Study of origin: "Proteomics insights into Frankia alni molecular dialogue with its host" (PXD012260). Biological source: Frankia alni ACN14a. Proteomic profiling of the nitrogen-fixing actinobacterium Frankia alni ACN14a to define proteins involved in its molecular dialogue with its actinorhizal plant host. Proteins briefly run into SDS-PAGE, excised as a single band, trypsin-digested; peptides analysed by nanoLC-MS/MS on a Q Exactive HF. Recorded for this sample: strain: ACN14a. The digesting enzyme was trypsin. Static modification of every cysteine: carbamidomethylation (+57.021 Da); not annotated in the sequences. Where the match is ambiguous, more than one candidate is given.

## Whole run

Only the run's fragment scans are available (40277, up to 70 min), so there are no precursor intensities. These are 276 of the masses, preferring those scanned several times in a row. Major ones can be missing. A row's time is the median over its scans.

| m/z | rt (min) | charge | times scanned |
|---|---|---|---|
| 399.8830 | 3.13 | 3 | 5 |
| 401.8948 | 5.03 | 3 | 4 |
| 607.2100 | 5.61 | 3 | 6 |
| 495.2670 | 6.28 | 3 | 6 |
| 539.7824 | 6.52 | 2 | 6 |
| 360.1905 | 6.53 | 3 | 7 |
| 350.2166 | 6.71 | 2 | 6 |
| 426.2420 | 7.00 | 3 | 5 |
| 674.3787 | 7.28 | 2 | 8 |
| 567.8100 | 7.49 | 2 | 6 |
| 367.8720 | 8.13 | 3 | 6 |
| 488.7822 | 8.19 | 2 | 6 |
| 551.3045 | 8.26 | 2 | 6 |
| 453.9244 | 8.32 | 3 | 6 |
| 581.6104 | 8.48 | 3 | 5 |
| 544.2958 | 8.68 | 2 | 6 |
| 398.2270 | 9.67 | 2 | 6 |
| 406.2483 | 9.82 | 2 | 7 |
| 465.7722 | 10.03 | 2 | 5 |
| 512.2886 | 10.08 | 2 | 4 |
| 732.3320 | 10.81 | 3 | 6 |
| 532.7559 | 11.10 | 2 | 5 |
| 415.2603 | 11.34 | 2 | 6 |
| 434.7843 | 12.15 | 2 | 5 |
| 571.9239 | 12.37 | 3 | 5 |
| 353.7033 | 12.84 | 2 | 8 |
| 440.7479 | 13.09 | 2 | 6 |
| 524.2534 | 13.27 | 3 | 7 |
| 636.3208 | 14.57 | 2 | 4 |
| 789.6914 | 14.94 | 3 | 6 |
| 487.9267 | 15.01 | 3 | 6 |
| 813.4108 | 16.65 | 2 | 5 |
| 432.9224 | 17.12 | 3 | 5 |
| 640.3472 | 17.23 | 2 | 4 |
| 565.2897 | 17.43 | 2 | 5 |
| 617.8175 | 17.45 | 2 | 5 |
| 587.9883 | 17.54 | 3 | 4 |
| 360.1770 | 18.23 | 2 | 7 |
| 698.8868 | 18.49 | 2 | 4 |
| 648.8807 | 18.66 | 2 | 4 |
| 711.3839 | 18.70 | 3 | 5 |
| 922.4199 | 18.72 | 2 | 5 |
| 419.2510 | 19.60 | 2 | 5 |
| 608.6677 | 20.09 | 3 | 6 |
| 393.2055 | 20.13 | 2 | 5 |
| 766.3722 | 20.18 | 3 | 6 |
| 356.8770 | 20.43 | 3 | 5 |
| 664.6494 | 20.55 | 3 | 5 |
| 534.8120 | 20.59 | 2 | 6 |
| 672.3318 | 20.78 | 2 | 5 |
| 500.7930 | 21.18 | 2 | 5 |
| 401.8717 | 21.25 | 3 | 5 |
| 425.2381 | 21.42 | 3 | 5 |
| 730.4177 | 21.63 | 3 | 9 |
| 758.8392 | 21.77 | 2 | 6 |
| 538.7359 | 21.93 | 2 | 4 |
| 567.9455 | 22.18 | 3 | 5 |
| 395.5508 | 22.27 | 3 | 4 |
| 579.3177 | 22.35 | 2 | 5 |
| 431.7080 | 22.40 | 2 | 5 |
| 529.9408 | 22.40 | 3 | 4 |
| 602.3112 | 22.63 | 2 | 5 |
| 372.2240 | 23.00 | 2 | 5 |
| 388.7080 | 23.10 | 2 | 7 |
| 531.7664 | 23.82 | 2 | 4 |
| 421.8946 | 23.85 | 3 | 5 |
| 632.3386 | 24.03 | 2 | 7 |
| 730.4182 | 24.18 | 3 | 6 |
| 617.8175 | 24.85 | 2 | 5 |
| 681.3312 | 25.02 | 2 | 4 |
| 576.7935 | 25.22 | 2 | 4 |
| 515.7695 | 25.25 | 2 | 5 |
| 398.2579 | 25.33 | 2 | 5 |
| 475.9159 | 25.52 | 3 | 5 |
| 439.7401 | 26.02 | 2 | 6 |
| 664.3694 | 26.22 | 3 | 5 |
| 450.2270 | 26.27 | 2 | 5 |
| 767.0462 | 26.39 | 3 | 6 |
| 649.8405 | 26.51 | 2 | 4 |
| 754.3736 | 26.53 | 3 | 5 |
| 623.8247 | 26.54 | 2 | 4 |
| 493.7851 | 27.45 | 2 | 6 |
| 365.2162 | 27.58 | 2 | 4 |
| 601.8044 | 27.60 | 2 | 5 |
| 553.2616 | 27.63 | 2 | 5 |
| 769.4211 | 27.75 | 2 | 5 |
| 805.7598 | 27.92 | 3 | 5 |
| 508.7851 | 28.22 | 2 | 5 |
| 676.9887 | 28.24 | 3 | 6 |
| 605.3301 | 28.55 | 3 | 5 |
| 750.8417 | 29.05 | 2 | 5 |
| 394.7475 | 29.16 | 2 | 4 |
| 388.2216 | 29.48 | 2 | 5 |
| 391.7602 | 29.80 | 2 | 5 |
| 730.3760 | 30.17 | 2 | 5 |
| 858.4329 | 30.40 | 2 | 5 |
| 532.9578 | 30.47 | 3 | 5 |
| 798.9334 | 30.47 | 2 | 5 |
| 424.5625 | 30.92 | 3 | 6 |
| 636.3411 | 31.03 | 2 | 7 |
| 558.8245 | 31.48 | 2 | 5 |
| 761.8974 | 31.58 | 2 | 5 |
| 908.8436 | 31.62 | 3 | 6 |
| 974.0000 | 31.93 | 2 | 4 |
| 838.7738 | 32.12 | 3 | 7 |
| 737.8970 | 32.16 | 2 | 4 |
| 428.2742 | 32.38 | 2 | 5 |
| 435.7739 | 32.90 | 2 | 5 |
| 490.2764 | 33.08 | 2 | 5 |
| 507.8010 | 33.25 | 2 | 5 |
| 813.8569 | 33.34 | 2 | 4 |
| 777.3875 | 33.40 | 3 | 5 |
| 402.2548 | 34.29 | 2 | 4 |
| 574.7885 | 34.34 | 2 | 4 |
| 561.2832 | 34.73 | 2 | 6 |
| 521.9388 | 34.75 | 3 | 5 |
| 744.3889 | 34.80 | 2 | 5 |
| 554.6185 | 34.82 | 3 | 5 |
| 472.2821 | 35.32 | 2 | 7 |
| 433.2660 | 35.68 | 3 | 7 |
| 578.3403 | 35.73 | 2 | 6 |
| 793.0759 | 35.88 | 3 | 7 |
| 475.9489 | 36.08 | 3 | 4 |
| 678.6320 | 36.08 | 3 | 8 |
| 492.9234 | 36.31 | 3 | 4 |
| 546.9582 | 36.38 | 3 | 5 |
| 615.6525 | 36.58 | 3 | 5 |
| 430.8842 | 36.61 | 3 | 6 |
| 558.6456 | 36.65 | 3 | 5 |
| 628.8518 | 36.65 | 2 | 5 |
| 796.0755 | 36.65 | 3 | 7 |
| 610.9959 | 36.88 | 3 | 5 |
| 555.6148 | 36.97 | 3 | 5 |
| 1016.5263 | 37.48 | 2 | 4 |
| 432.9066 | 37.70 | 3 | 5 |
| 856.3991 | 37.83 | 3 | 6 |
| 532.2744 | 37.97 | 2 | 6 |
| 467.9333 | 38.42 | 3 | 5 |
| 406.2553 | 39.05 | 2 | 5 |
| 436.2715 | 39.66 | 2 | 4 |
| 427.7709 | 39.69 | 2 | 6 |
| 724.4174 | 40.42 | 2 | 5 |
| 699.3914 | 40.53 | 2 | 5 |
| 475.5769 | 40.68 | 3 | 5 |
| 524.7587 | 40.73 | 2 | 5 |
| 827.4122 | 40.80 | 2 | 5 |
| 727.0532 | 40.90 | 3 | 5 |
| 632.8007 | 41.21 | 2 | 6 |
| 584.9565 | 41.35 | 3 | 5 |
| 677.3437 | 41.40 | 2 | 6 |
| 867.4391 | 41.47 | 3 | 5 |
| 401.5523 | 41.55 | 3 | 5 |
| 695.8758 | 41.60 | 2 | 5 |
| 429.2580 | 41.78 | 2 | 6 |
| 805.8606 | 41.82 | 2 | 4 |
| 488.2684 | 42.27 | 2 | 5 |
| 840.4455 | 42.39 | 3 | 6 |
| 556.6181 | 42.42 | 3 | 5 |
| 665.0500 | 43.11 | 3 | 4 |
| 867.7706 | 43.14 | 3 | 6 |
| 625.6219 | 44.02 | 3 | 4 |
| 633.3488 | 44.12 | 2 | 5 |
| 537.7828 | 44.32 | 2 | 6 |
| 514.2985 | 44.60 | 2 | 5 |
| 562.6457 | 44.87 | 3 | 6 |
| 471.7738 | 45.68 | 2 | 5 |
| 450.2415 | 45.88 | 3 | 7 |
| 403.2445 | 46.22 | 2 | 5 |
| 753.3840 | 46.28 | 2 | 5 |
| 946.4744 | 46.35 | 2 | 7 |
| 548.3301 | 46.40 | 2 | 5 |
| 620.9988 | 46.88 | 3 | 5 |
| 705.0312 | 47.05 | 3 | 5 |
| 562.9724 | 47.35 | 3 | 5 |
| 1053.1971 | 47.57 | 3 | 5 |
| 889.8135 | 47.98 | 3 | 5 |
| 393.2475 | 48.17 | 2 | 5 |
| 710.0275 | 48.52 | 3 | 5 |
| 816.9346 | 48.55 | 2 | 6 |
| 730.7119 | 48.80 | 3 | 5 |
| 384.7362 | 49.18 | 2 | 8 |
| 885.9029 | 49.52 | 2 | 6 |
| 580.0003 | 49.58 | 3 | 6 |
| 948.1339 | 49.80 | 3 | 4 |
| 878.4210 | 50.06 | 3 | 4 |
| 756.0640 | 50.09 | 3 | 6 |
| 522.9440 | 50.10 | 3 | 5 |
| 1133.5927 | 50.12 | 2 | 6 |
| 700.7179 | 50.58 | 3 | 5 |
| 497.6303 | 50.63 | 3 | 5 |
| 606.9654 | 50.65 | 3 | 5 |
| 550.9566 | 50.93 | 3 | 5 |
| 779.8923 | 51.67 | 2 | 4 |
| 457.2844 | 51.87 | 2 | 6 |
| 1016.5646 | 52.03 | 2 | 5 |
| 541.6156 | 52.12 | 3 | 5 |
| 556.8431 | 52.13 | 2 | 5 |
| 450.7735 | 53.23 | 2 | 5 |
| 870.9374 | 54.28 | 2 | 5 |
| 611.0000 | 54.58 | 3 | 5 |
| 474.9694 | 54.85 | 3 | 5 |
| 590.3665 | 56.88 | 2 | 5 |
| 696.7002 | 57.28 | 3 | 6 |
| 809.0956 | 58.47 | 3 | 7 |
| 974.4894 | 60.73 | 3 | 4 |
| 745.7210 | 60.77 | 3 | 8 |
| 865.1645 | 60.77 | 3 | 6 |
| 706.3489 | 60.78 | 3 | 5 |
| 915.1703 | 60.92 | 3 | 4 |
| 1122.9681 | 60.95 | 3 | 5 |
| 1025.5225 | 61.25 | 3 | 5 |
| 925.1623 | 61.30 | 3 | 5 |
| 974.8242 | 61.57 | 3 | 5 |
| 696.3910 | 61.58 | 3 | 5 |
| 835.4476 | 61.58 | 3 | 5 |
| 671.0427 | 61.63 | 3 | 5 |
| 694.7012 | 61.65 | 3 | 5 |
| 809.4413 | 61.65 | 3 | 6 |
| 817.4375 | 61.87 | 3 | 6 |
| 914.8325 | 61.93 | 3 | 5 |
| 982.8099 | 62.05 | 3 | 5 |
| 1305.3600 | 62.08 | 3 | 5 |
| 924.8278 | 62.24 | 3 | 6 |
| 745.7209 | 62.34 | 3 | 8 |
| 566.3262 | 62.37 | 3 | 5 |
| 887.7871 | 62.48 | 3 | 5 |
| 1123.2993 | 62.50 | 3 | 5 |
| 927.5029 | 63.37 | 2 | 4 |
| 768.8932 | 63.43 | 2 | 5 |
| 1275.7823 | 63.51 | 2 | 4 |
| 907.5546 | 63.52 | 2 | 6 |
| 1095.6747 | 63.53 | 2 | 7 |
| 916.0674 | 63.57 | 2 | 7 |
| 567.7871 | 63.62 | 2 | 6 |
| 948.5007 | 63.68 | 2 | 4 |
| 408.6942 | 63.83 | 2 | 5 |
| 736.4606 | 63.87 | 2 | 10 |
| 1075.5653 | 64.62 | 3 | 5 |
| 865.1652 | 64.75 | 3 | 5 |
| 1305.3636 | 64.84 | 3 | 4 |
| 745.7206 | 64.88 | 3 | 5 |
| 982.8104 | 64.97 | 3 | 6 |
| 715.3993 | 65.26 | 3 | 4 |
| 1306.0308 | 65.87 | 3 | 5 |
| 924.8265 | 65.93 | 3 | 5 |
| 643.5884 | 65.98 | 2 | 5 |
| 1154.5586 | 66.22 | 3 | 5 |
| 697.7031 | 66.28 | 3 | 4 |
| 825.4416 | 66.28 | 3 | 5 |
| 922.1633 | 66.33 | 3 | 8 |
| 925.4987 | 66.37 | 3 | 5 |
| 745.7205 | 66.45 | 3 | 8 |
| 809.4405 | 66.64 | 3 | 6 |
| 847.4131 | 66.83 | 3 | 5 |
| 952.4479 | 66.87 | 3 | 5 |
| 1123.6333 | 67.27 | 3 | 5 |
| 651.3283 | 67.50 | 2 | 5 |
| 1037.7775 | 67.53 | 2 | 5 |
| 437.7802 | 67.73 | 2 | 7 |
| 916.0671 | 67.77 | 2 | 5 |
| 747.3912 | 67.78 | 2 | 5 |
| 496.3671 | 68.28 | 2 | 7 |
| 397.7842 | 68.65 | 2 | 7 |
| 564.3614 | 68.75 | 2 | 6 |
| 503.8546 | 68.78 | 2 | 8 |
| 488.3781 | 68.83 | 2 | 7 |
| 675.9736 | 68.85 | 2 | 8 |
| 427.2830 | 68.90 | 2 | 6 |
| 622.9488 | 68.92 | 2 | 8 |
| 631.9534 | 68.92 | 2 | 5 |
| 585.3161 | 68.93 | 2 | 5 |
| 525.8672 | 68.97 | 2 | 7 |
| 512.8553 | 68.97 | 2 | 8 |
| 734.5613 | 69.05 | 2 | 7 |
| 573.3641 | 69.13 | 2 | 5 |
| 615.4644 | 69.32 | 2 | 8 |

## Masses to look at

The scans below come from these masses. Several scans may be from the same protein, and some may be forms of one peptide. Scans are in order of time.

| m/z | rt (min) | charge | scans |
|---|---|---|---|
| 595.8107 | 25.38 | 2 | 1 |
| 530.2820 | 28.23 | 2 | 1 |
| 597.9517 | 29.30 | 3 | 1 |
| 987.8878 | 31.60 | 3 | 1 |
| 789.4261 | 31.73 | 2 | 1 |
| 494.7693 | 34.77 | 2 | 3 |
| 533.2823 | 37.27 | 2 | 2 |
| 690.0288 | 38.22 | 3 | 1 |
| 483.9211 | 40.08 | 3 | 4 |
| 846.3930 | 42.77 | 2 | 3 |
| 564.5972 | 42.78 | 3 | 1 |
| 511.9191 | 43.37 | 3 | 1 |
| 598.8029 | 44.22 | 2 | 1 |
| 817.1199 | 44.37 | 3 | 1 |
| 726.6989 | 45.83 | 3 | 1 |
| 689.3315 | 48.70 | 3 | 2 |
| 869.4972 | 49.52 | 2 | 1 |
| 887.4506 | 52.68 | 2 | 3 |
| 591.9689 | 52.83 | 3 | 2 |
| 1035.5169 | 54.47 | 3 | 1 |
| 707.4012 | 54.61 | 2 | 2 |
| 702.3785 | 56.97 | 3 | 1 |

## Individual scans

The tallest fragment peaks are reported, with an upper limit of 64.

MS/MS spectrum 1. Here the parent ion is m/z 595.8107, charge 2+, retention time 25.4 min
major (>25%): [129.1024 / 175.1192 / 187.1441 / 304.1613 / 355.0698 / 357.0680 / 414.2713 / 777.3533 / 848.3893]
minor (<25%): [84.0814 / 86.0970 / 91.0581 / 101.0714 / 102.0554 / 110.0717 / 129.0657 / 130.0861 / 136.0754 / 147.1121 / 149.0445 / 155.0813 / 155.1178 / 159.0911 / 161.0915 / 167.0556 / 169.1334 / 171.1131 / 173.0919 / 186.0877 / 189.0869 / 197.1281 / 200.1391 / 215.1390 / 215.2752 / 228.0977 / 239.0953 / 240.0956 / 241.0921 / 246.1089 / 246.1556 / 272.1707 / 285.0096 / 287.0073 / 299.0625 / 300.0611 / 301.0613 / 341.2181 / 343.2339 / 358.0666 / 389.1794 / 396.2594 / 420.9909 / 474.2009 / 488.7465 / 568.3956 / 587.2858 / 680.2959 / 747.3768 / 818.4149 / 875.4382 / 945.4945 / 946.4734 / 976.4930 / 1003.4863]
Peak assignments:
84.0814  immonium K-NH3
86.0970  immonium L/I
102.0554  immonium E
155.0813  int PG
175.1192  y1
187.1441  a2
197.1281  b2-H2O
200.1391  int KA
215.1390  b2
304.1613  y2
343.2339  b3
389.1794  y7^2
396.2594  b4-H2O
414.2713  b4
474.2009  int PGGFD
488.7465  y9^2
680.2959  y6
777.3533  y7
848.3893  y8
976.4930  y9
Peptide matches: {"TLKAPGGFDER": "99%"}
Protein: Extradiol ring-cleavage dioxygenase class III enzyme subunit B domain-containing protein (FRAAL5711, Q0RDX3)
Probable second peptide in the scan: TSGAGATWSTPR/2 at m/z 596.29, with b2 189.0869, b3 246.1089, y2 272.1707, y6 747.3768, y7 818.4149, y8 875.4382, y9 946.4734

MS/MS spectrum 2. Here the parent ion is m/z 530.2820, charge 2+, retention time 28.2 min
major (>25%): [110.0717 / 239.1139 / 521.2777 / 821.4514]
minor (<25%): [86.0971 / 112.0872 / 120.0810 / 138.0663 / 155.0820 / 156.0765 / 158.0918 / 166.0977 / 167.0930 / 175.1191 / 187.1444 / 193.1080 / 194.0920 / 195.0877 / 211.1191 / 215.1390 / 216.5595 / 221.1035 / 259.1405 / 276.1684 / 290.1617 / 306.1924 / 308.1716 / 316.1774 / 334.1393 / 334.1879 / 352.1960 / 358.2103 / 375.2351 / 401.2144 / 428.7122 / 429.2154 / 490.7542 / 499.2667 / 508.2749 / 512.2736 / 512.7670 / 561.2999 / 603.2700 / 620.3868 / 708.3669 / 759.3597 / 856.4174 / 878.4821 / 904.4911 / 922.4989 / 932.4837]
Peak assignments:
86.0971  immonium L/I
110.0717  immonium H
112.0872  immonium R-NH3
120.0810  immonium F
158.0918  y1-NH3
175.1191  y1
187.1444  int TI-CO
211.1191  a2
215.1390  int TI
221.1035  b2-H2O
239.1139  b2
259.1405  y2-NH3
276.1684  y2
334.1393  int FGE
334.1879  b3-H2O
352.1960  b3
358.2103  y3-NH3
375.2351  y3
499.2667  b4
521.2777  prec-H2O^2
561.2999  y5
708.3669  y6
821.4514  y7
904.4911  y8-H2O
922.4989  y8
Peptide matches: {"HTIFGEVTR": "99%"}
Protein: Peptidyl-prolyl cis-trans isomerase (fkpA, Q0RB00)

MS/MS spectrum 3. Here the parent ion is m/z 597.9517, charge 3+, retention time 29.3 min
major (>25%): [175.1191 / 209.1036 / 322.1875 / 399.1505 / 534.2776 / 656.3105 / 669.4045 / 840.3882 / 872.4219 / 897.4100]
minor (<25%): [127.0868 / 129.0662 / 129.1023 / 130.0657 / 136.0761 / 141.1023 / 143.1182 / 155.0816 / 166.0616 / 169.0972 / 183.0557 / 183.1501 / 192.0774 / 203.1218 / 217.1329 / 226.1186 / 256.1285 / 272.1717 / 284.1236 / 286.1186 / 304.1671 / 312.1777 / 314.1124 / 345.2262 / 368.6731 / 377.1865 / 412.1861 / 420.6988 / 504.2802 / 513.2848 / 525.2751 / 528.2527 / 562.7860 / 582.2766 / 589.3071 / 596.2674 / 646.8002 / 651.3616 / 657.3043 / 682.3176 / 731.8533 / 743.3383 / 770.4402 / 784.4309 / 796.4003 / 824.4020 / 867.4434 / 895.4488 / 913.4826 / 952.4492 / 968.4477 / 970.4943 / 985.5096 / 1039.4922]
Peak assignments:
136.0761  immonium Y
175.1191  y1
368.6731  b8-NH3^2
377.1865  b8^2
412.1861  y6-NH3^2
420.6988  y6^2
528.2527  b5
596.2674  y4
656.3105  b7
743.3383  y5
824.4020  b9
840.3882  y6
897.4100  y7
968.4477  y8
1039.4922  y9
Peptide matches: {"GRDQAAGPAAGPFYEER": "99%"}
Protein: Uncharacterized protein (FRAAL3309, Q0RKK5)
Probable second peptide in the scan: AGPGEDPGAVGLR/2 at m/z 598.31, with b2 129.0662, b3 226.1186, y3 345.2262, y7 669.4045, y8 784.4309, y10 970.4943

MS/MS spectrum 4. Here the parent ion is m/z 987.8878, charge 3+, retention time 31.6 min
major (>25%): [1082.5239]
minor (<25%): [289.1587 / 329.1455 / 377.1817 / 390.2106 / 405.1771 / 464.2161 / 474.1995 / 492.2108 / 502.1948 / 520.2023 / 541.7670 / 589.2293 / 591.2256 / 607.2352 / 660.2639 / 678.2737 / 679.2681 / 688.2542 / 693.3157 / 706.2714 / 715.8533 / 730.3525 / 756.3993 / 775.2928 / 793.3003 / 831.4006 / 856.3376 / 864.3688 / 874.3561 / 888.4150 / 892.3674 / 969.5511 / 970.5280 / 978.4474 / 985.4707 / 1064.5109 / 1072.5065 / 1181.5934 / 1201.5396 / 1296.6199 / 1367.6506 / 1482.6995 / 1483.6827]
Peak assignments: -
Peptide matches: no confident match
A peptide near this m/z would explain some peaks: SPSGYDADVPPGTGPADTGGR/2 at m/z 987.45, with b4 329.1455, y4 390.2106, b5 492.2108, b6 607.2352, b7 678.2737, y8 730.3525, b8 793.3003, y9 831.4006, y10 888.4150, b9 892.3674, y11 985.4707, y12 1082.5239, y13 1181.5934, y14 1296.6199, y15 1367.6506

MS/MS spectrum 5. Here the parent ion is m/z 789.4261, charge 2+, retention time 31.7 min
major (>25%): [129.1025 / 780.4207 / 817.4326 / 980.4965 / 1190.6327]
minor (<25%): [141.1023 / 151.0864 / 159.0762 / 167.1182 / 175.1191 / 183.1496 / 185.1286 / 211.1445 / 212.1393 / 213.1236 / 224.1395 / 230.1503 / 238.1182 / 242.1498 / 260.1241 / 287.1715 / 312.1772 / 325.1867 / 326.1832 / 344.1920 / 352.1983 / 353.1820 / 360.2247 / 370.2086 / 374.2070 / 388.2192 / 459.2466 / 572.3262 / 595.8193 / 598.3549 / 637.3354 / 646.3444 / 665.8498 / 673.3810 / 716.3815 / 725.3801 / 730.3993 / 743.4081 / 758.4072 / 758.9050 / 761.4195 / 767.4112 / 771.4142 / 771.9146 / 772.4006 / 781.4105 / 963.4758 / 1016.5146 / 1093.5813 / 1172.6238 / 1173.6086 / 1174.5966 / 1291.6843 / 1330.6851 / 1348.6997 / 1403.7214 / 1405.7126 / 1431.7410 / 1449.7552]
Peak assignments:
159.0762  int TG
175.1191  y1
183.1496  int PL-CO
211.1445  int PL
212.1393  b2-H2O
213.1236  b2-NH3
230.1503  b2
260.1241  int TGT
287.1715  b3
312.1772  y2
360.2247  a4
370.2086  b4-H2O
374.2070  int PLY
388.2192  b4
459.2466  y3
572.3262  y4
595.8193  y10^2
598.3549  b6
637.3354  y11-H2O^2
646.3444  y11^2
665.8498  y12-H2O^2
673.3810  y5
725.3801  y13^2
730.3993  y6
743.4081  b7-H2O
761.4195  b7
780.4207  prec-H2O^2
817.4326  y7
963.4758  y8-NH3
980.4965  y8
1093.5813  y9
1172.6238  y10-H2O
1173.6086  y10-NH3
1190.6327  y10
1291.6843  y11
1330.6851  y12-H2O
1348.6997  y12
1403.7214  b13
1431.7410  y13-H2O
1449.7552  y13
Peptide matches: {"KTGTPLYSGTIFHR": "99%"}
Protein: Peptidyl-prolyl cis-trans isomerase (fkpA, Q0RB00)

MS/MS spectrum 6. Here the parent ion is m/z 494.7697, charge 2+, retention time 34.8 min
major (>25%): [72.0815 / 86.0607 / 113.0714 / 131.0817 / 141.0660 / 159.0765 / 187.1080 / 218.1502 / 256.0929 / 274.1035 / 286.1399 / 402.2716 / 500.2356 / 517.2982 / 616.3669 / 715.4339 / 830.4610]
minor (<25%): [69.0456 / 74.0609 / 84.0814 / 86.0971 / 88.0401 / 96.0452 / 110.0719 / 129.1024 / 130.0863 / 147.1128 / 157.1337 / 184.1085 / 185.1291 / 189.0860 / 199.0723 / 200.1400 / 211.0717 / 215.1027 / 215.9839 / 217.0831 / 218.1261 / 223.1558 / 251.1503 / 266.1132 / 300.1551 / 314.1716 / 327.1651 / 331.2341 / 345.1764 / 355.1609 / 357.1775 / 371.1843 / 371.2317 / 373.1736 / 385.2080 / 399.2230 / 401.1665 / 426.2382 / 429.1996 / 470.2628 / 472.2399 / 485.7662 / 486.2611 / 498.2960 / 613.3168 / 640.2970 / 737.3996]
Peak assignments:
72.0815  immonium V
74.0609  immonium T
84.0814  immonium K-NH3
86.0971  immonium L/I
88.0401  immonium D
129.1024  y1-H2O
130.0863  y1-NH3
131.0817  a2
141.0660  b2-H2O
147.1128  y1
157.1337  int AI-CO
159.0765  b2
185.1291  int AI
187.1080  int DV-CO
189.0860  int TD-CO
199.0723  int TD-H2O
200.1400  y2-H2O
215.1027  int DV
217.0831  int TD
218.1502  y2
256.0929  b3-H2O
274.1035  b3
286.1399  int VDA
300.1551  int DAI
314.1716  int DVV
331.2341  y3
345.1764  a4
355.1609  b4-H2O
373.1736  b4
385.2080  int VVDA
399.2230  int VDAI
402.2716  y4
429.1996  int DVVD
472.2399  b5
485.7662  prec-H2O^2
486.2611  prec-NH3^2
517.2982  y5
616.3669  y6
640.2970  b7-H2O
715.4339  y7
830.4610  y8
Peptide matches: {"GTDVVDAIAK": "99%"}
Protein: Peptidyl-prolyl cis-trans isomerase (fkpA, Q0RB00)

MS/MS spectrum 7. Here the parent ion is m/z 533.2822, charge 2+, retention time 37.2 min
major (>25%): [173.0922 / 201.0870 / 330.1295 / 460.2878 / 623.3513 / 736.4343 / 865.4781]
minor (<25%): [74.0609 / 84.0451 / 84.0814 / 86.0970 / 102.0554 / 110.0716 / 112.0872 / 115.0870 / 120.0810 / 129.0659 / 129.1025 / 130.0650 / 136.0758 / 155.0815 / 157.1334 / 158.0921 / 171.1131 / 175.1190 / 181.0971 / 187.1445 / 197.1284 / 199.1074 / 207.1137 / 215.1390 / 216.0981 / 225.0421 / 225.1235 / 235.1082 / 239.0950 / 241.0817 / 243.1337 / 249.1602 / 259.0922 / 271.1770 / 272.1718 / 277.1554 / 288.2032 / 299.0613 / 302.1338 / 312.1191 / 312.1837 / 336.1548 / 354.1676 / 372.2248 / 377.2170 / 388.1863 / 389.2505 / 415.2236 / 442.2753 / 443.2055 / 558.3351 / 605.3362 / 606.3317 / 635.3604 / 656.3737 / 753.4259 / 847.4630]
Peak assignments:
74.0609  immonium T
84.0451  immonium E-H2O
86.0970  immonium L/I
102.0554  immonium E
112.0872  immonium R-NH3
136.0758  immonium Y
158.0921  y1-NH3
173.0922  a2
175.1190  y1
187.1445  int TL-CO
197.1284  int TL-H2O
201.0870  b2
207.1137  int YA-CO
215.1390  int TL
225.1235  int EL-H2O
235.1082  int YA
241.0817  int EE-H2O
243.1337  int EL
249.1602  int LY-CO
259.0922  int EE
271.1770  y2-NH3
277.1554  int LY
288.2032  y2
302.1338  a3
312.1191  b3-H2O
330.1295  b3
336.1548  int YAT
372.2248  y3-NH3
389.2505  y3
442.2753  y4-H2O
460.2878  y4
605.3362  y5-H2O
623.3513  y5
736.4343  y6
847.4630  y7-H2O
865.4781  y7
Peptide matches: {"AEELYATLR": "99%"}
Protein: Peptidyl-prolyl cis-trans isomerase (fkpA, Q0RB00)

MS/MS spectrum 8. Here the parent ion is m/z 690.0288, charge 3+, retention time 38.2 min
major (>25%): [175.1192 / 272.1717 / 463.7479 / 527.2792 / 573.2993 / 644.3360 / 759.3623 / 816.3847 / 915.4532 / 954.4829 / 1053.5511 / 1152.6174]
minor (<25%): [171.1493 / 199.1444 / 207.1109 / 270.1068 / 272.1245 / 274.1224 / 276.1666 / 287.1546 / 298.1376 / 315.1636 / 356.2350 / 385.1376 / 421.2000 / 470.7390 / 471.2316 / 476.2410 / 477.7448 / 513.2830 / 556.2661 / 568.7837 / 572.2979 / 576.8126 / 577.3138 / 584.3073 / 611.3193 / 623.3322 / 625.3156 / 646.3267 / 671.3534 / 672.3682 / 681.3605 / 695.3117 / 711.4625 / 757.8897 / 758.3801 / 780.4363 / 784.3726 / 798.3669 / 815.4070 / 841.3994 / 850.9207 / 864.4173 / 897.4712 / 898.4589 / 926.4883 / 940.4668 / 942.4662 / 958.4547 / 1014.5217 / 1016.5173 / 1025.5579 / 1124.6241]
Peak assignments:
171.1493  int VV-CO
175.1192  y1
199.1444  int VV
270.1068  int PDG
272.1245  int VGD
274.1224  b2
276.1666  y2
287.1546  y5^2
298.1376  int PAE
421.2000  b8^2
477.7448  b9^2
527.2792  b10^2
572.2979  b5
573.2993  y5
576.8126  b11^2
577.3138  b11^2+i
644.3360  y6
759.3623  y7
784.3726  b7
798.3669  y8-H2O
816.3847  y8
841.3994  b8
897.4712  y18^2
915.4532  y9
926.4883  a9
954.4829  b9
1014.5217  y10
1025.5579  a10
1053.5511  b10
1124.6241  a11
1152.6174  b11
Peptide matches: {"LCAARPDGIVVVGDAPAETR picked at isotope +1": "99%"}
Protein: Extradiol ring-cleavage dioxygenase class III enzyme subunit B domain-containing protein (FRAAL5711, Q0RDX3)

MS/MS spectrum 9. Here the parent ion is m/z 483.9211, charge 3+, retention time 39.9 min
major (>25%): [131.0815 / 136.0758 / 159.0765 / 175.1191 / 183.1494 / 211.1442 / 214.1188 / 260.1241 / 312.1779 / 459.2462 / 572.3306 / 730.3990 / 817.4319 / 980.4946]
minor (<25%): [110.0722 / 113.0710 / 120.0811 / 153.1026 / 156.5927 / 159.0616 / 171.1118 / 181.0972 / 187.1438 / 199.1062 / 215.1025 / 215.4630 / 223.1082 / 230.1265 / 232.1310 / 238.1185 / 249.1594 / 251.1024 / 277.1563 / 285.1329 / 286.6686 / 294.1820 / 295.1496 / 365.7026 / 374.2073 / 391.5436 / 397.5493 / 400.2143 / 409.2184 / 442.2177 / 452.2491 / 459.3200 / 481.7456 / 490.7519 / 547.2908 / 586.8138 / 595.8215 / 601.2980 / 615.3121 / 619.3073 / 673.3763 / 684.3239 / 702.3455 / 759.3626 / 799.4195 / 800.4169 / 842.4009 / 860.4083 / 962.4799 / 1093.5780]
Against scan 5, the neutral mass is about 128.10 Da lighter. Shared peaks include that scan's y3, y4, y5, y6, y7, y8, y9 and y10^2. Shifted by that mass: that scan's b3 to 159.0765 (b2 here), b4 to 260.1241 (b3 here).
Peak assignments:
110.0722  immonium H
120.0811  immonium F
131.0815  a2
136.0758  immonium Y
156.5927  y2^2
159.0765  b2
171.1118  int TP-CO
175.1191  y1
181.0972  int TP-H2O
183.1494  int PL-CO
199.1062  int TP
211.1442  int PL
223.1082  int YS-CO
230.1265  y3^2
232.1310  a3
249.1594  int LY-CO
251.1024  int YS
260.1241  b3
277.1563  int LY
285.1329  int FH
286.6686  y4^2
295.1496  y2-NH3
312.1779  y2
365.7026  y6^2
374.2073  int PLY
397.5493  y10^3
400.2143  y7-H2O^2
409.2184  y7^2
442.2177  y3-NH3
452.2491  b5-H2O
459.2462  y3
481.7456  y8-H2O^2
490.7519  y8^2
547.2908  y9^2
572.3306  y4
586.8138  y10-H2O^2
595.8215  y10^2
615.3121  b6-H2O
619.3073  int PLYSGT
673.3763  y5
702.3455  b7-H2O
730.3990  y6
759.3626  b8-H2O
799.4195  y7-H2O
817.4319  y7
860.4083  b9-H2O
962.4799  y8-H2O
980.4946  y8
1093.5780  y9
Peptide matches: {"TGTPLYSGTIFHR": "99%"}
Protein: Peptidyl-prolyl cis-trans isomerase (fkpA, Q0RB00)

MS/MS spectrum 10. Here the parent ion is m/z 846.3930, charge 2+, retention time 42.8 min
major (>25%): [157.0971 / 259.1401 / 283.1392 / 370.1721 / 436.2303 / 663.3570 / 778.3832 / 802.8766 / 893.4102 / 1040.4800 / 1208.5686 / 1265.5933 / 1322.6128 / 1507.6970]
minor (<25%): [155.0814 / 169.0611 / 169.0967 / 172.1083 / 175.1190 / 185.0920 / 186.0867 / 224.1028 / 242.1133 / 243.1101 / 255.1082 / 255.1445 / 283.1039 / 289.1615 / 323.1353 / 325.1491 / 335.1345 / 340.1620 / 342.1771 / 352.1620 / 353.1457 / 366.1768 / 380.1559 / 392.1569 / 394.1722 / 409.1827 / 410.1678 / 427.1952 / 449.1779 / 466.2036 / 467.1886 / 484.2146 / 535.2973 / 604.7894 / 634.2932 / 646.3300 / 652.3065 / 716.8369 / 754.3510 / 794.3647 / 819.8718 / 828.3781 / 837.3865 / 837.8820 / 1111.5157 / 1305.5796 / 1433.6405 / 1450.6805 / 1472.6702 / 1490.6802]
Peak assignments:
155.0814  int PG
157.0971  a2
169.0967  int PA
175.1190  y1
185.0920  b2
186.0867  int GQ
224.1028  b3-H2O
242.1133  b3
243.1101  int GQG
283.1392  int PGQ
289.1615  y2
340.1620  int PGQG
342.1771  a4
352.1620  b4-H2O
353.1457  b4-NH3
370.1721  b4
409.1827  b5-H2O
410.1678  b5-NH3
427.1952  b5
436.2303  y3
466.2036  b6-H2O
467.1886  b6-NH3
484.2146  b6
535.2973  y4
604.7894  y10^2
634.2932  b8-H2O
646.3300  y5-NH3
652.3065  b8
663.3570  y5
716.8369  y13-H2O^2
754.3510  y14^2
778.3832  y6
794.3647  y15-NH3^2
802.8766  y15^2
837.3865  prec-H2O^2
837.8820  prec-NH3^2
893.4102  y7
1040.4800  y8
1111.5157  y9
1208.5686  y10
1265.5933  y11
1305.5796  y12-NH3
1322.6128  y12
1433.6405  y13-NH3
1450.6805  y13
1507.6970  y14
Peptide matches: {"SPGQGGPAFDDQVFNR": "99%"}
Protein: ATP-dependent Clp protease proteolytic subunit (clpP, Q0RPH3)

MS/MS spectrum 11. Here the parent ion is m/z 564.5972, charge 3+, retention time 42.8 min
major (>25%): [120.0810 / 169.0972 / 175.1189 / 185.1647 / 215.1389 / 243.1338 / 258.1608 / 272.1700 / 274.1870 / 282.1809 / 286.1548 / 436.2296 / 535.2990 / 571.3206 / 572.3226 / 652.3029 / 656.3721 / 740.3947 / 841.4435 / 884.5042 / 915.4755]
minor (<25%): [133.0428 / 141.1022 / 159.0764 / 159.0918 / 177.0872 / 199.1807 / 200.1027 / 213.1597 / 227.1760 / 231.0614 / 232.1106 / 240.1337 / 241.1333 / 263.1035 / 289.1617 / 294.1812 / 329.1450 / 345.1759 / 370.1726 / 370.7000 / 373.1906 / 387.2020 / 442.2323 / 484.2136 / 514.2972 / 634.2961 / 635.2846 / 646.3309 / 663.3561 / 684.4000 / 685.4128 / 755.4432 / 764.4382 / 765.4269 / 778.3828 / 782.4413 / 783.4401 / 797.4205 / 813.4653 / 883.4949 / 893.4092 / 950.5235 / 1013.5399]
Same neutral mass as scan 10, in a different charge state and at about the same time. Shared peaks include scan 10's b8, y1, y2, y3, y4, y5, y6 and y7.
Peak assignments:
120.0810  immonium F
175.1189  y1
289.1617  y2
370.1726  b4
436.2296  y3
484.2136  b6
535.2990  y4
634.2961  b8-H2O
646.3309  y5-NH3
652.3029  b8
663.3561  y5
778.3828  y6
893.4092  y7
Peptide matches: {"SPGQGGPAFDDQVFNR": "99%"}
Protein: ATP-dependent Clp protease proteolytic subunit (clpP, Q0RPH3)
Probable second peptide in the scan: IEAQIPGLER/2 at m/z 563.32, with b2 243.1338, b4 442.2323, y5 571.3206, y6 684.4000, y8 883.4949

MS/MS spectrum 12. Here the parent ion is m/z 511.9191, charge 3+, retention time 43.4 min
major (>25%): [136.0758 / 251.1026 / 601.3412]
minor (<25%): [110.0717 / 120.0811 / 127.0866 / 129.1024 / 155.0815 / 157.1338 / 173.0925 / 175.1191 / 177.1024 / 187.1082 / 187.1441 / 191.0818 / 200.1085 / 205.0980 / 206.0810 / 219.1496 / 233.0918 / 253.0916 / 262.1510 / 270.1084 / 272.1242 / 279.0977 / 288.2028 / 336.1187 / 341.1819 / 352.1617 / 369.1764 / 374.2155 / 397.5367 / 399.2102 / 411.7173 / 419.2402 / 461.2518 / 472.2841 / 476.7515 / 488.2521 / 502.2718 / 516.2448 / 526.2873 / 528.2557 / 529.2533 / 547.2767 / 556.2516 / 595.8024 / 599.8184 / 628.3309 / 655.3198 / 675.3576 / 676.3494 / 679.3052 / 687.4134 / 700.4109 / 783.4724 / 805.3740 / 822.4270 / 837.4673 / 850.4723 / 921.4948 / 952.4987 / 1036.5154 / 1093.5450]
Peak assignments:
110.0717  immonium H
120.0811  immonium F
136.0758  immonium Y
175.1191  y1
177.1024  int GF-CO
205.0980  int GF
251.1026  a2
253.0916  int DH
279.0977  b2
336.1187  b3
352.1617  int VDH
374.2155  y3
419.2402  y7^2
476.7515  y8^2
502.2718  y4
526.2873  y9^2
599.8184  y10^2
601.3412  y5
628.3309  y11^2
700.4109  y6
837.4673  y7
952.4987  y8
Peptide matches: {"DYGFVDHVVQQAR": "99%"}
Protein: ATP-dependent Clp protease proteolytic subunit (clpP, Q0RPH3)

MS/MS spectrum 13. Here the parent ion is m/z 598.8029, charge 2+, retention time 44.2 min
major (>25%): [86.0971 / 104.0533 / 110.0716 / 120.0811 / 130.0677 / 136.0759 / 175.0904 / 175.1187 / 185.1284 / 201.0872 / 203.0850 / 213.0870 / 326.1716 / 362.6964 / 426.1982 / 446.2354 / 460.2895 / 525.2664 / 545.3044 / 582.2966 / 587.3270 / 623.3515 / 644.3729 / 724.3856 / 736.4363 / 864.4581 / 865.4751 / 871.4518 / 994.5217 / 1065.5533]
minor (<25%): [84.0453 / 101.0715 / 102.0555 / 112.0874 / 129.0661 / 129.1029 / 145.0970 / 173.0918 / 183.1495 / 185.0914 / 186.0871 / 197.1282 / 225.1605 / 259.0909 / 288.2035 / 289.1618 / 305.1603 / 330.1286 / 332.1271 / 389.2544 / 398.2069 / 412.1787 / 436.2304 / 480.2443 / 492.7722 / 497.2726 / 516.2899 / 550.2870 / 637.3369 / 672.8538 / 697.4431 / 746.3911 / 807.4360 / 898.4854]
Compared with scan 7, this peptide measures about 131.04 Da heavier. Recurring here: scan 7's y1, y2, y3, y4, y5, y6 and y7. Shifted by that mass: scan 7's b2 to 332.1271 (b3 here).
Peak assignments:
84.0453  immonium E-H2O
86.0971  immonium L/I
102.0555  immonium E
104.0533  immonium M
112.0874  immonium R-NH3
136.0759  immonium Y
175.0904  a2
175.1187  y1
203.0850  b2
288.2035  y2
330.1286  int AEE
332.1271  b3
389.2544  y3
460.2895  y4
623.3515  y5
736.4363  y6
865.4751  y7
994.5217  y8
1065.5533  y9
Peptide matches: {"MAEELYATLR": "99%"}
Protein: Peptidyl-prolyl cis-trans isomerase (fkpA, Q0RB00)
Probable second peptide in the scan: AGGFGYVVGVDR/2 at m/z 598.81, with b2 129.0661, b3 186.0871, y4 446.2354, y5 545.3044, y6 644.3729, y7 807.4360, y8 864.4581

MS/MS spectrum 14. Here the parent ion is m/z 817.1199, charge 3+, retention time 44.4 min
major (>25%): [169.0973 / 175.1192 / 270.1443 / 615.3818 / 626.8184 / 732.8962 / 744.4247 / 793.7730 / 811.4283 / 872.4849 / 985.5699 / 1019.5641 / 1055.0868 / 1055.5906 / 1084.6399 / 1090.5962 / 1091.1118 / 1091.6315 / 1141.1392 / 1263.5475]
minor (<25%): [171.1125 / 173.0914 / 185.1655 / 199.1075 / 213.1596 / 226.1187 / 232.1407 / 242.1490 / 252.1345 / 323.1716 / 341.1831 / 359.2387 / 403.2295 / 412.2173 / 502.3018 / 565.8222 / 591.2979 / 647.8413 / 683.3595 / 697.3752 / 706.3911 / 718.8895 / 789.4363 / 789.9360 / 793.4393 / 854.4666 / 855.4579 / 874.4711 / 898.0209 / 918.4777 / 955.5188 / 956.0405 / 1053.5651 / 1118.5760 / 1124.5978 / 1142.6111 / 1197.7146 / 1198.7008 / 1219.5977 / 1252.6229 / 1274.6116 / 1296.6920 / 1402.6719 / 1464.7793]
Peak assignments:
169.0973  b2
171.1125  int PT-CO
173.0914  int TA
175.1192  y1
185.1655  int IV-CO
199.1075  int PT
213.1596  int IV
242.1490  a3
252.1345  b3-H2O
270.1443  b3
323.1716  b4-H2O
341.1831  b4
403.2295  y3
412.2173  b5
502.3018  y4
615.3818  y5
626.8184  b12^2
683.3595  b13^2
732.8962  b14^2
744.4247  y6
789.4363  b15^2
789.9360  b15^2+i
793.4393  y21^3
793.7730  y21^3+i
854.4666  y7-H2O
855.4579  y7-NH3
872.4849  y7
898.0209  y15^2
985.5699  y8
1019.5641  y17^2
1055.0868  y18^2
1055.5906  y18^2+i
1084.6399  y9
1090.5962  y19^2
1141.1392  y20^2
1197.7146  y10
1252.6229  b12
1464.7793  b14
Peptide matches: {"APTAAQDRPKTDIVIQEIVIDR": "99%"}
Protein: Peptidyl-prolyl cis-trans isomerase (fkpA, Q0RB00)

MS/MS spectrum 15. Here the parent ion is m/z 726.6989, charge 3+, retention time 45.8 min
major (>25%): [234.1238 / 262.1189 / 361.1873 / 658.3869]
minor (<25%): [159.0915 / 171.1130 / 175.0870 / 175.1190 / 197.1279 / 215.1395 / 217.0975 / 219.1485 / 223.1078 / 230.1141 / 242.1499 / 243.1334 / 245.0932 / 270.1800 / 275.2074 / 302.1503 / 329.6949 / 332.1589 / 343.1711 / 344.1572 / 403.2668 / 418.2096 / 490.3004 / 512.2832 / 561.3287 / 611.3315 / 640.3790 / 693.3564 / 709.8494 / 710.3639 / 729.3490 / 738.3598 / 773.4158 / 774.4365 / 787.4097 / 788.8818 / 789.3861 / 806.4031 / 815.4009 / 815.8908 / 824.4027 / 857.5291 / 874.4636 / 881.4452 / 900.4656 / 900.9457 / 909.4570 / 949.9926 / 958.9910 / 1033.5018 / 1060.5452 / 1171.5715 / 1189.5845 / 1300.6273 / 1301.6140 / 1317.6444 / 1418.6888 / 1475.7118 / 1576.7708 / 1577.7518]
Peak assignments:
159.0915  immonium W
171.1130  int GL
230.1141  int TQ
234.1238  a2
242.1499  int GLA
245.0932  b2-NH3
262.1189  b2
270.1800  int VGL
275.2074  y2
329.6949  y7^2
344.1572  b3-NH3
361.1873  b3
403.2668  y4
418.2096  b4
490.3004  y5
512.2832  int PASGAK
640.3790  y7-H2O
658.3869  y7
709.8494  y13^2
729.3490  y14-H2O^2
738.3598  y14^2
773.4158  y8
788.8818  y15^2
789.3861  y15^2+i
815.4009  y16-H2O^2
815.8908  y16-NH3^2
824.4027  y16^2
874.4636  y9
900.9457  y18-NH3^2
909.4570  y18^2
949.9926  y19-H2O^2
958.9910  y19^2
1060.5452  y10
1171.5715  y11-H2O
1189.5845  y11
1300.6273  y12-NH3
1317.6444  y12
1418.6888  y13
1475.7118  y14
1576.7708  y15
Peptide matches: {"NFVGLATGTQEWTDPASGAKK": "99%"}
Protein: Peptidyl-prolyl cis-trans isomerase (fkpA, Q0RB00)

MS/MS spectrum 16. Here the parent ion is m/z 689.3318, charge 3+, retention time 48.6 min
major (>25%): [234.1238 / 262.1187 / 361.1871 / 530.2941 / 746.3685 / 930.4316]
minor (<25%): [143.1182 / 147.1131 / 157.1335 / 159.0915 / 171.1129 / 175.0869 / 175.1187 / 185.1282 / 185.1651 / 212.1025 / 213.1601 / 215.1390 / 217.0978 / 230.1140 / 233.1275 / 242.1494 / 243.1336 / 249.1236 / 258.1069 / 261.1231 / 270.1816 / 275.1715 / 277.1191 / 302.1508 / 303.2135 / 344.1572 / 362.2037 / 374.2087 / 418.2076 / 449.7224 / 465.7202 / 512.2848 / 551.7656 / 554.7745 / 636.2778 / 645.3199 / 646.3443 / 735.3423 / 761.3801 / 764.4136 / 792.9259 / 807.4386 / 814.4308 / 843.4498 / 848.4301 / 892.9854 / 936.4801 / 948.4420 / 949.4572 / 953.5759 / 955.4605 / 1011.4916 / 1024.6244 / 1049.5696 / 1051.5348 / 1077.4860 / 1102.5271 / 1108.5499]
Relative to scan 15, this peptide measures about 112.10 Da lighter. The peaks in common include that scan's b2, b3 and b4. Shifted by that mass: scan 15's y10 to 948.4420 (y9 here), y11 to 1077.4860 (y10 here).
Peak assignments:
143.1182  int GL-CO
147.1131  y1
157.1335  int LA-CO
159.0915  immonium W
171.1129  int GL
185.1282  int LA
212.1025  int TQ-H2O
230.1140  int TQ
234.1238  a2
242.1494  int GLA
258.1069  int QE
262.1187  b2
270.1816  int VGL
275.1715  y3
344.1572  b3-NH3
361.1871  b3
362.2037  y4
418.2076  b4
465.7202  y9-H2O^2
512.2848  y6-H2O
530.2941  y6
645.3199  y7
746.3685  y8
930.4316  y9-H2O
948.4420  y9
1077.4860  y10
Peptide matches: {"NFVGLATGTQEW(+15.99)TDPASGAK": "90%"}
Protein: Peptidyl-prolyl cis-trans isomerase (fkpA, Q0RB00)

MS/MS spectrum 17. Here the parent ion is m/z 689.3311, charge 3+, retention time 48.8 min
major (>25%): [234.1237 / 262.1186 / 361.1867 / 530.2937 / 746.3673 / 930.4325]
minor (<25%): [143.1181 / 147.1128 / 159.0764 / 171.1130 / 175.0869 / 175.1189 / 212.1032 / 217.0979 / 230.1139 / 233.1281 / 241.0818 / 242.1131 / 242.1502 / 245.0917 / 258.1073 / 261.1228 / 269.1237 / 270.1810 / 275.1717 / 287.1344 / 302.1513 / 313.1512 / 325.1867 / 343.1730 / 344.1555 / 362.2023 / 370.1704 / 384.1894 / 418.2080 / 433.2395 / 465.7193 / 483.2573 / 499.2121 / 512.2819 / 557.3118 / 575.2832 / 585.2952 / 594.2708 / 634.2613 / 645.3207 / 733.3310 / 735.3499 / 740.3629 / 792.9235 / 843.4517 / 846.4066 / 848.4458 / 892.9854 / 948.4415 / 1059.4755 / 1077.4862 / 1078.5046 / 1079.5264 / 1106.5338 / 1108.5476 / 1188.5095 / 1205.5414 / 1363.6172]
Same precursor as scan 16 and at about the same time. Recurring here: scan 16's y1, y3, y4, y6, y7, y8, y9 and y10.
Peak assignments:
143.1181  int GL-CO
147.1128  y1
159.0764  int TG
171.1130  int GL
212.1032  int TQ-H2O
230.1139  int TQ
234.1237  a2
242.1502  int GLA
245.0917  b2-NH3
258.1073  int QE
262.1186  b2
269.1237  int GTQ-H2O
270.1810  int VGL
275.1717  y3
287.1344  int GTQ
313.1512  int PASG
343.1730  b3-H2O
361.1867  b3
362.2023  y4
384.1894  int PASGA
418.2080  b4
433.2395  y5
465.7193  y9-H2O^2
512.2819  y6-H2O
530.2937  y6
594.2708  y11-H2O^2
645.3207  y7
746.3673  y8
930.4325  y9-H2O
948.4415  y9
1059.4755  y10-H2O
1077.4862  y10
1188.5095  y11-NH3
1205.5414  y11
1363.6172  y13
Peptide matches: {"NFVGLATGTQEW(+15.99)TDPASGAK": "90%"}
Protein: Peptidyl-prolyl cis-trans isomerase (fkpA, Q0RB00)

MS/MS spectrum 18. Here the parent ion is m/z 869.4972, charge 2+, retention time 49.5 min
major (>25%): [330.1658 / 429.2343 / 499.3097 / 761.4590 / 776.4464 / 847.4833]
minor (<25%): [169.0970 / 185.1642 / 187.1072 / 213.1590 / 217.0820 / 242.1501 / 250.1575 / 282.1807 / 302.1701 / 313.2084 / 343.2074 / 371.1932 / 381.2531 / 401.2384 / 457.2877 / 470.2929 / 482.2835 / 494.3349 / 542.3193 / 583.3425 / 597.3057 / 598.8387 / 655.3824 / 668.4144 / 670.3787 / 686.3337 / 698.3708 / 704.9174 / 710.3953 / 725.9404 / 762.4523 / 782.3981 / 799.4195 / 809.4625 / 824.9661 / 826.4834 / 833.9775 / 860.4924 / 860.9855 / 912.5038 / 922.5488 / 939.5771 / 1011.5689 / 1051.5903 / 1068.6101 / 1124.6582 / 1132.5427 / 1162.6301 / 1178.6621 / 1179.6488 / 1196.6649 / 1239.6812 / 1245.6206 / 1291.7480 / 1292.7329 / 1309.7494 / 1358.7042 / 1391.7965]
Peak assignments:
169.0970  y2-H2O
185.1642  int IV-CO
187.1072  y2
213.1590  int IV
217.0820  b2
242.1501  int IQ
302.1701  a3
313.2084  int RR
330.1658  b3
343.2074  y3
371.1932  int IQE
401.2384  a4
429.2343  b4
470.2929  y8^2
482.2835  y4-NH3
499.3097  y4
542.3193  b5
597.3057  y5-NH3
598.8387  y10^2
655.3824  y11^2
670.3787  b6
704.9174  y12^2
710.3953  y6-NH3
761.4590  y13^2
776.4464  b13^2
782.3981  b7-NH3
799.4195  b7
809.4625  y7-NH3
824.9661  b14^2
826.4834  y7
860.4924  prec-H2O^2
860.9855  prec-NH3^2
912.5038  b8
922.5488  y8-NH3
939.5771  y8
1011.5689  b9
1051.5903  y9-NH3
1068.6101  y9
1124.6582  b10
1178.6621  y10-H2O
1179.6488  y10-NH3
1196.6649  y10
1239.6812  b11
1291.7480  y11-H2O
1292.7329  y11-NH3
1309.7494  y11
1391.7965  y12-NH3
Peptide matches: {"TDIVIQEIVIDRRPA": "99%"}
Protein: Peptidyl-prolyl cis-trans isomerase (fkpA, Q0RB00)

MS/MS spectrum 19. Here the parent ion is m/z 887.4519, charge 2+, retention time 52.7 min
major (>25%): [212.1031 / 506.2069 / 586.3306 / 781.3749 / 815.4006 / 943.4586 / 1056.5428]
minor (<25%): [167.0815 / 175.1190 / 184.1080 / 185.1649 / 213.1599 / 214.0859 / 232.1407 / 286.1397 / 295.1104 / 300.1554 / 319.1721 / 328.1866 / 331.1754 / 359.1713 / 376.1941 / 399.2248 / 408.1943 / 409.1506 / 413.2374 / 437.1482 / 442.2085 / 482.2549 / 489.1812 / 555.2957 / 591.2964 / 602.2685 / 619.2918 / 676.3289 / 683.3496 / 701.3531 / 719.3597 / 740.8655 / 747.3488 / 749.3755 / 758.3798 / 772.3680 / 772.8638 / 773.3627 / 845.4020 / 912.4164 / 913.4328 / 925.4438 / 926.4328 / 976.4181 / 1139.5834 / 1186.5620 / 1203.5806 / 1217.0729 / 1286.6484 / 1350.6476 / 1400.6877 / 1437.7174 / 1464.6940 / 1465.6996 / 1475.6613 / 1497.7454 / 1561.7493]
Peak assignments:
175.1190  y1
184.1080  int PN-CO
185.1649  a2
212.1031  int PN
213.1599  b2
232.1407  y2
295.1104  int FM(+15.99)
319.1721  y3
359.1713  y4-NH3
376.1941  y4
408.1943  int FM(+15.99)I
506.2069  int PNFM(+15.99)
586.3306  y6
619.2918  int PNFM(+15.99)I
683.3496  y7-H2O
701.3531  y7
747.3488  int PNFM(+15.99)IQ
749.3755  y15-CH4SO^2
758.3798  y8
772.3680  y15-H2O^2
772.8638  y15-NH3^2
773.3627  y15-NH3^2+i
781.3749  y15^2
815.4006  y9
925.4438  y10-H2O
926.4328  y10-NH3
943.4586  y10
1056.5428  y11
1139.5834  y12-CH4SO
1186.5620  y12-NH3
1203.5806  y12
1286.6484  y13-CH4SO
1350.6476  y13
1400.6877  y14-CH4SO
1437.7174  b14-H2O
1464.6940  y14
1465.6996  y14+i
1497.7454  y15-CH4SO
1561.7493  y15
Peptide matches: {"VIPNFM(+15.99)IQGGDPLGSGR": "99%"}
Protein: Peptidyl-prolyl cis-trans isomerase (fkpA, Q0RB00)

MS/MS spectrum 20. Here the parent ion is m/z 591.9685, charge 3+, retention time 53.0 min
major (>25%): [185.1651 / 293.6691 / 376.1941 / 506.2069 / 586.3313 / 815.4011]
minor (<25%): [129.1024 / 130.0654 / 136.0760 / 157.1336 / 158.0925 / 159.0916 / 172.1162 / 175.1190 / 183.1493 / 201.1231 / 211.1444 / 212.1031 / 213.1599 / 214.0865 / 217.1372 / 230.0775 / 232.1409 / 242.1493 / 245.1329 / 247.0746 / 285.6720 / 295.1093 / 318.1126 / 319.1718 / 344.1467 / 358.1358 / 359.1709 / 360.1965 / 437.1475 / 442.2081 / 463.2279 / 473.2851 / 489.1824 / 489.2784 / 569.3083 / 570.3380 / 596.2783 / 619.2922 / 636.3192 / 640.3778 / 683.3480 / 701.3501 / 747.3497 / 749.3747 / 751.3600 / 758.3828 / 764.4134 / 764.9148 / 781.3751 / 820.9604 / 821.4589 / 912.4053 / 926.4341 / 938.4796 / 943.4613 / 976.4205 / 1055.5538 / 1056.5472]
The same neutral mass as scan 19, at another charge and at about the same time. Recurring here: that scan's y3, y4, y6, y8, y9, y10, y11 and y15^2.
Peak assignments:
158.0925  y1-NH3
175.1190  y1
183.1493  int IP-CO
185.1651  a2
211.1444  int IP
212.1031  int PN
213.1599  b2
230.0775  int GGD
232.1409  y2
242.1493  int IQ
293.6691  y6^2
295.1093  int FM(+15.99)
319.1718  y3
358.1358  int QGGD
359.1709  y4-NH3
376.1941  y4
463.2279  y10-H2O^2
489.2784  y5
506.2069  int PNFM(+15.99)
569.3083  y6-NH3
586.3313  y6
619.2922  int PNFM(+15.99)I
683.3480  y7-H2O
747.3497  int PNFM(+15.99)IQ
749.3747  y15-CH4SO^2
758.3828  y8
781.3751  y15^2
815.4011  y9
926.4341  y10-NH3
943.4613  y10
1056.5472  y11
Peptide matches: {"VIPNFM(+15.99)IQGGDPLGSGR": "99%"}
Protein: Peptidyl-prolyl cis-trans isomerase (fkpA, Q0RB00)

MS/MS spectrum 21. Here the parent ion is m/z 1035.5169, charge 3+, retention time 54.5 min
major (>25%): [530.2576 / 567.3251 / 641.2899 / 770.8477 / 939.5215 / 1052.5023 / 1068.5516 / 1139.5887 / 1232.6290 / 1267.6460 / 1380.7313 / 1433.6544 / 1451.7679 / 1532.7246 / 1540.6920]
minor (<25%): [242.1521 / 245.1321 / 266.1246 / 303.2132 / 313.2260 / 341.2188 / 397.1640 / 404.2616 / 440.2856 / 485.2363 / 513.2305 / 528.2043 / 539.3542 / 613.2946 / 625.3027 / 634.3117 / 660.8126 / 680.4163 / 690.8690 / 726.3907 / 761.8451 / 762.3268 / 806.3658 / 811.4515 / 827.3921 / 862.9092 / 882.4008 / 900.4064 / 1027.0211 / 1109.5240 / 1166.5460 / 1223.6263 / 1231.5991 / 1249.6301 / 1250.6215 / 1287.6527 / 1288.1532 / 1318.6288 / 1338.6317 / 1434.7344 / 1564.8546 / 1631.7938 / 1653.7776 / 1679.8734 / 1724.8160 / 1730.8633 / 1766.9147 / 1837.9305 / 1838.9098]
Peak assignments:
242.1521  int IQ
245.1321  b2
266.1246  int HQ
303.2132  y2
397.1640  int MHQ
404.2616  y3
485.2363  a4
513.2305  b4
528.2043  int MMHQ
567.3251  y4
613.2946  a5
641.2899  b5
660.8126  b14-H2O^2
680.4163  y5
690.8690  y11^2
726.3907  y12^2
761.8451  b16-H2O^2
770.8477  b16^2
811.4515  y6
827.3921  b17^2
862.9092  b18^2
882.4008  b8
1027.0211  y19^2
1052.5023  b10
1068.5516  y8
1109.5240  b11
1139.5887  y9
1166.5460  b12
1223.6263  y24-H2O^2
1232.6290  y24^2
1249.6301  y10-H2O
1250.6215  y10-NH3
1267.6460  y10
1287.6527  y25-H2O^2
1288.1532  y25-NH3^2
1338.6317  b14
1380.7313  y11
1434.7344  y12-NH3
1451.7679  y12
1540.6920  b16
1564.8546  y13
1653.7776  b17
1679.8734  y14
1724.8160  b18
1766.9147  y15
Peptide matches: {"IMMHQPSGGIGGTASDIAIQAEQMLYTKR": "99%"}
Protein: ATP-dependent Clp protease proteolytic subunit (clpP, Q0RPH3)
Probable second peptide in the scan: VAGIVVVDSPVQEFTPEER/2 at m/z 1036.04, with b4 341.2188, b5 440.2856, y4 530.2576, b6 539.3542, y10 1231.5991, y11 1318.6288, y12 1433.6544, y13 1532.7246, y14 1631.7938, y15 1730.8633

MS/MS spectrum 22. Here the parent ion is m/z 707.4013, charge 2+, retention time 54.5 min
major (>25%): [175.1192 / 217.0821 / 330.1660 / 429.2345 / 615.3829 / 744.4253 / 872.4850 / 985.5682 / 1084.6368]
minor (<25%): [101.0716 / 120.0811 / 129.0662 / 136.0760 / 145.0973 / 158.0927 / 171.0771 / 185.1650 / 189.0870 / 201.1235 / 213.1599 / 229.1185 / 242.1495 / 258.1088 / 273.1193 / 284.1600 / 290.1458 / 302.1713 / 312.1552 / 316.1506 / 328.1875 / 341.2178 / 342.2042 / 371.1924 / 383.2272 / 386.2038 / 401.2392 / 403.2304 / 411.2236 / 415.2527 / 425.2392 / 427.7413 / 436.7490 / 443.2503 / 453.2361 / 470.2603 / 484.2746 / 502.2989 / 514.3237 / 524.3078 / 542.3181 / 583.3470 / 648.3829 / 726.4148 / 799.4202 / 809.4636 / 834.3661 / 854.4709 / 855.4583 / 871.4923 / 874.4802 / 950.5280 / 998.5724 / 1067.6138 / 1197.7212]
Relative to scan 18, the neutral mass is about 324.19 Da lighter. Recurring here: scan 18's b2, b3, b4, b5 and b7. Shifted by that mass: that scan's y4 to 175.1192 (y1 here), y7 to 502.2989 (y4 here), y8 to 615.3829 (y5 here), y9 to 744.4253 (y6 here), y10 to 872.4850 (y7 here).
Peak assignments:
101.0716  immonium Q
158.0927  y1-NH3
175.1192  y1
185.1650  int IV-CO
189.0870  a2
201.1235  int DI-CO
213.1599  int IV
217.0821  b2
229.1185  int DI
242.1495  int IQ
258.1088  int QE
273.1193  y2-NH3
290.1458  y2
302.1713  a3
312.1552  b3-H2O
328.1875  int DIV
330.1660  b3
341.2178  int VIQ
342.2042  int EIV
371.1924  int IQE
386.2038  y3-NH3
401.2392  a4
403.2304  y3
411.2236  b4-H2O
427.7413  y7-H2O^2
429.2345  b4
436.7490  y7^2
470.2603  int VIQE
484.2746  int IQEI
502.2989  y4
514.3237  a5
524.3078  b5-H2O
542.3181  b5
615.3829  y5
726.4148  y6-H2O
744.4253  y6
799.4202  b7
854.4709  y7-H2O
855.4583  y7-NH3
872.4850  y7
985.5682  y8
1067.6138  y9-NH3
1084.6368  y9
1197.7212  y10
Peptide matches: {"TDIVIQEIVIDR": "99%"}
Protein: Peptidyl-prolyl cis-trans isomerase (fkpA, Q0RB00)

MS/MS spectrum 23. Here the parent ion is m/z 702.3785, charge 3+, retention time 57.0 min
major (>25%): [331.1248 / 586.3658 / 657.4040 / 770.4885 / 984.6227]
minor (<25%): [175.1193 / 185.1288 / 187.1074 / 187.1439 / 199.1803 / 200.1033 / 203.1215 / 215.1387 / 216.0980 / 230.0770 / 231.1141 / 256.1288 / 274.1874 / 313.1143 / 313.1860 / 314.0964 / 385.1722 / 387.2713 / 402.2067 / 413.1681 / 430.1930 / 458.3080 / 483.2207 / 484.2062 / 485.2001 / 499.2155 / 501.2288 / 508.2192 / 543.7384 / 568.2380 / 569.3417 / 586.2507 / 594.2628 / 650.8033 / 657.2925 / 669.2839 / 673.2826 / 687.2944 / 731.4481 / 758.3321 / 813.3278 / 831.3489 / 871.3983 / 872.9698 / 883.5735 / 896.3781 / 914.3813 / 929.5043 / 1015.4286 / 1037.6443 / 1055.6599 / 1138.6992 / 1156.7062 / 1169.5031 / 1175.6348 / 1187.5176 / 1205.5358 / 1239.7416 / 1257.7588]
Peak assignments: -
Peptide matches: not identified

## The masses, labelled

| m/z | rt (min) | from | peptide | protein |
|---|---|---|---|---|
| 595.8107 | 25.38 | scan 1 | TLKAPGGFDER | Extradiol ring-cleavage dioxygenase class III enzyme subunit B domain-containing protein (Q0RDX3) |
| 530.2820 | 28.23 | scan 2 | HTIFGEVTR | fkpA |
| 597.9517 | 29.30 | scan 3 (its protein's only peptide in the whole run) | GRDQAAGPAAGPFYEER | Uncharacterized protein (Q0RKK5) (rests on one peptide) |
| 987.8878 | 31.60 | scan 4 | unassigned | - |
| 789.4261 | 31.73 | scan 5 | KTGTPLYSGTIFHR | fkpA |
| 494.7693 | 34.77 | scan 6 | GTDVVDAIAK | fkpA |
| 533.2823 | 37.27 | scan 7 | AEELYATLR | fkpA |
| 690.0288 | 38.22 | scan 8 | LCAARPDGIVVVGDAPAETR picked at isotope +1 | Extradiol ring-cleavage dioxygenase class III enzyme subunit B domain-containing protein (Q0RDX3) |
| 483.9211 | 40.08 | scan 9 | TGTPLYSGTIFHR | fkpA |
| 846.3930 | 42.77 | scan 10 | SPGQGGPAFDDQVFNR | clpP |
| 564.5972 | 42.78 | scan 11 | SPGQGGPAFDDQVFNR | clpP |
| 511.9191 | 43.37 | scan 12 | DYGFVDHVVQQAR | clpP |
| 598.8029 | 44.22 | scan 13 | MAEELYATLR | fkpA |
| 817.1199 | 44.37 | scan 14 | APTAAQDRPKTDIVIQEIVIDR | fkpA |
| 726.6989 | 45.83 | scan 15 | NFVGLATGTQEWTDPASGAKK | fkpA |
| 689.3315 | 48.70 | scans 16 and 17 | NFVGLATGTQEW(+15.99)TDPASGAK | fkpA |
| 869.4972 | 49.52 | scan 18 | TDIVIQEIVIDRRPA | fkpA |
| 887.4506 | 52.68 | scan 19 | VIPNFM(+15.99)IQGGDPLGSGR | fkpA |
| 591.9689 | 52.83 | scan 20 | VIPNFM(+15.99)IQGGDPLGSGR | fkpA |
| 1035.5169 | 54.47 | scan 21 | IMMHQPSGGIGGTASDIAIQAEQMLYTKR | clpP |
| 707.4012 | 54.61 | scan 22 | TDIVIQEIVIDR | fkpA |
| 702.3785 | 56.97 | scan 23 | unassigned | - |

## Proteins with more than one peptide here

- Scans 1 and 8: 2 peptides of Extradiol ring-cleavage dioxygenase class III enzyme subunit B domain-containing protein (FRAAL5711, Q0RDX3). These scans cover residues 38-57 and 176-186 of its 277 residues.
- Scans 2, 5, 6, 7, 9, 13, 14, 15, 16, 17, 18, 19, 20 and 22: 12 peptides of Peptidyl-prolyl cis-trans isomerase (fkpA, Q0RB00). These scans cover residues 1-10, 31-81 and 132-175 of its 175 residues.
- Scans 10, 11, 12 and 21: 3 peptides of ATP-dependent Clp protease proteolytic subunit (clpP, Q0RPH3). These scans cover residues 18-33, 130-158 and 192-204 of its 213 residues.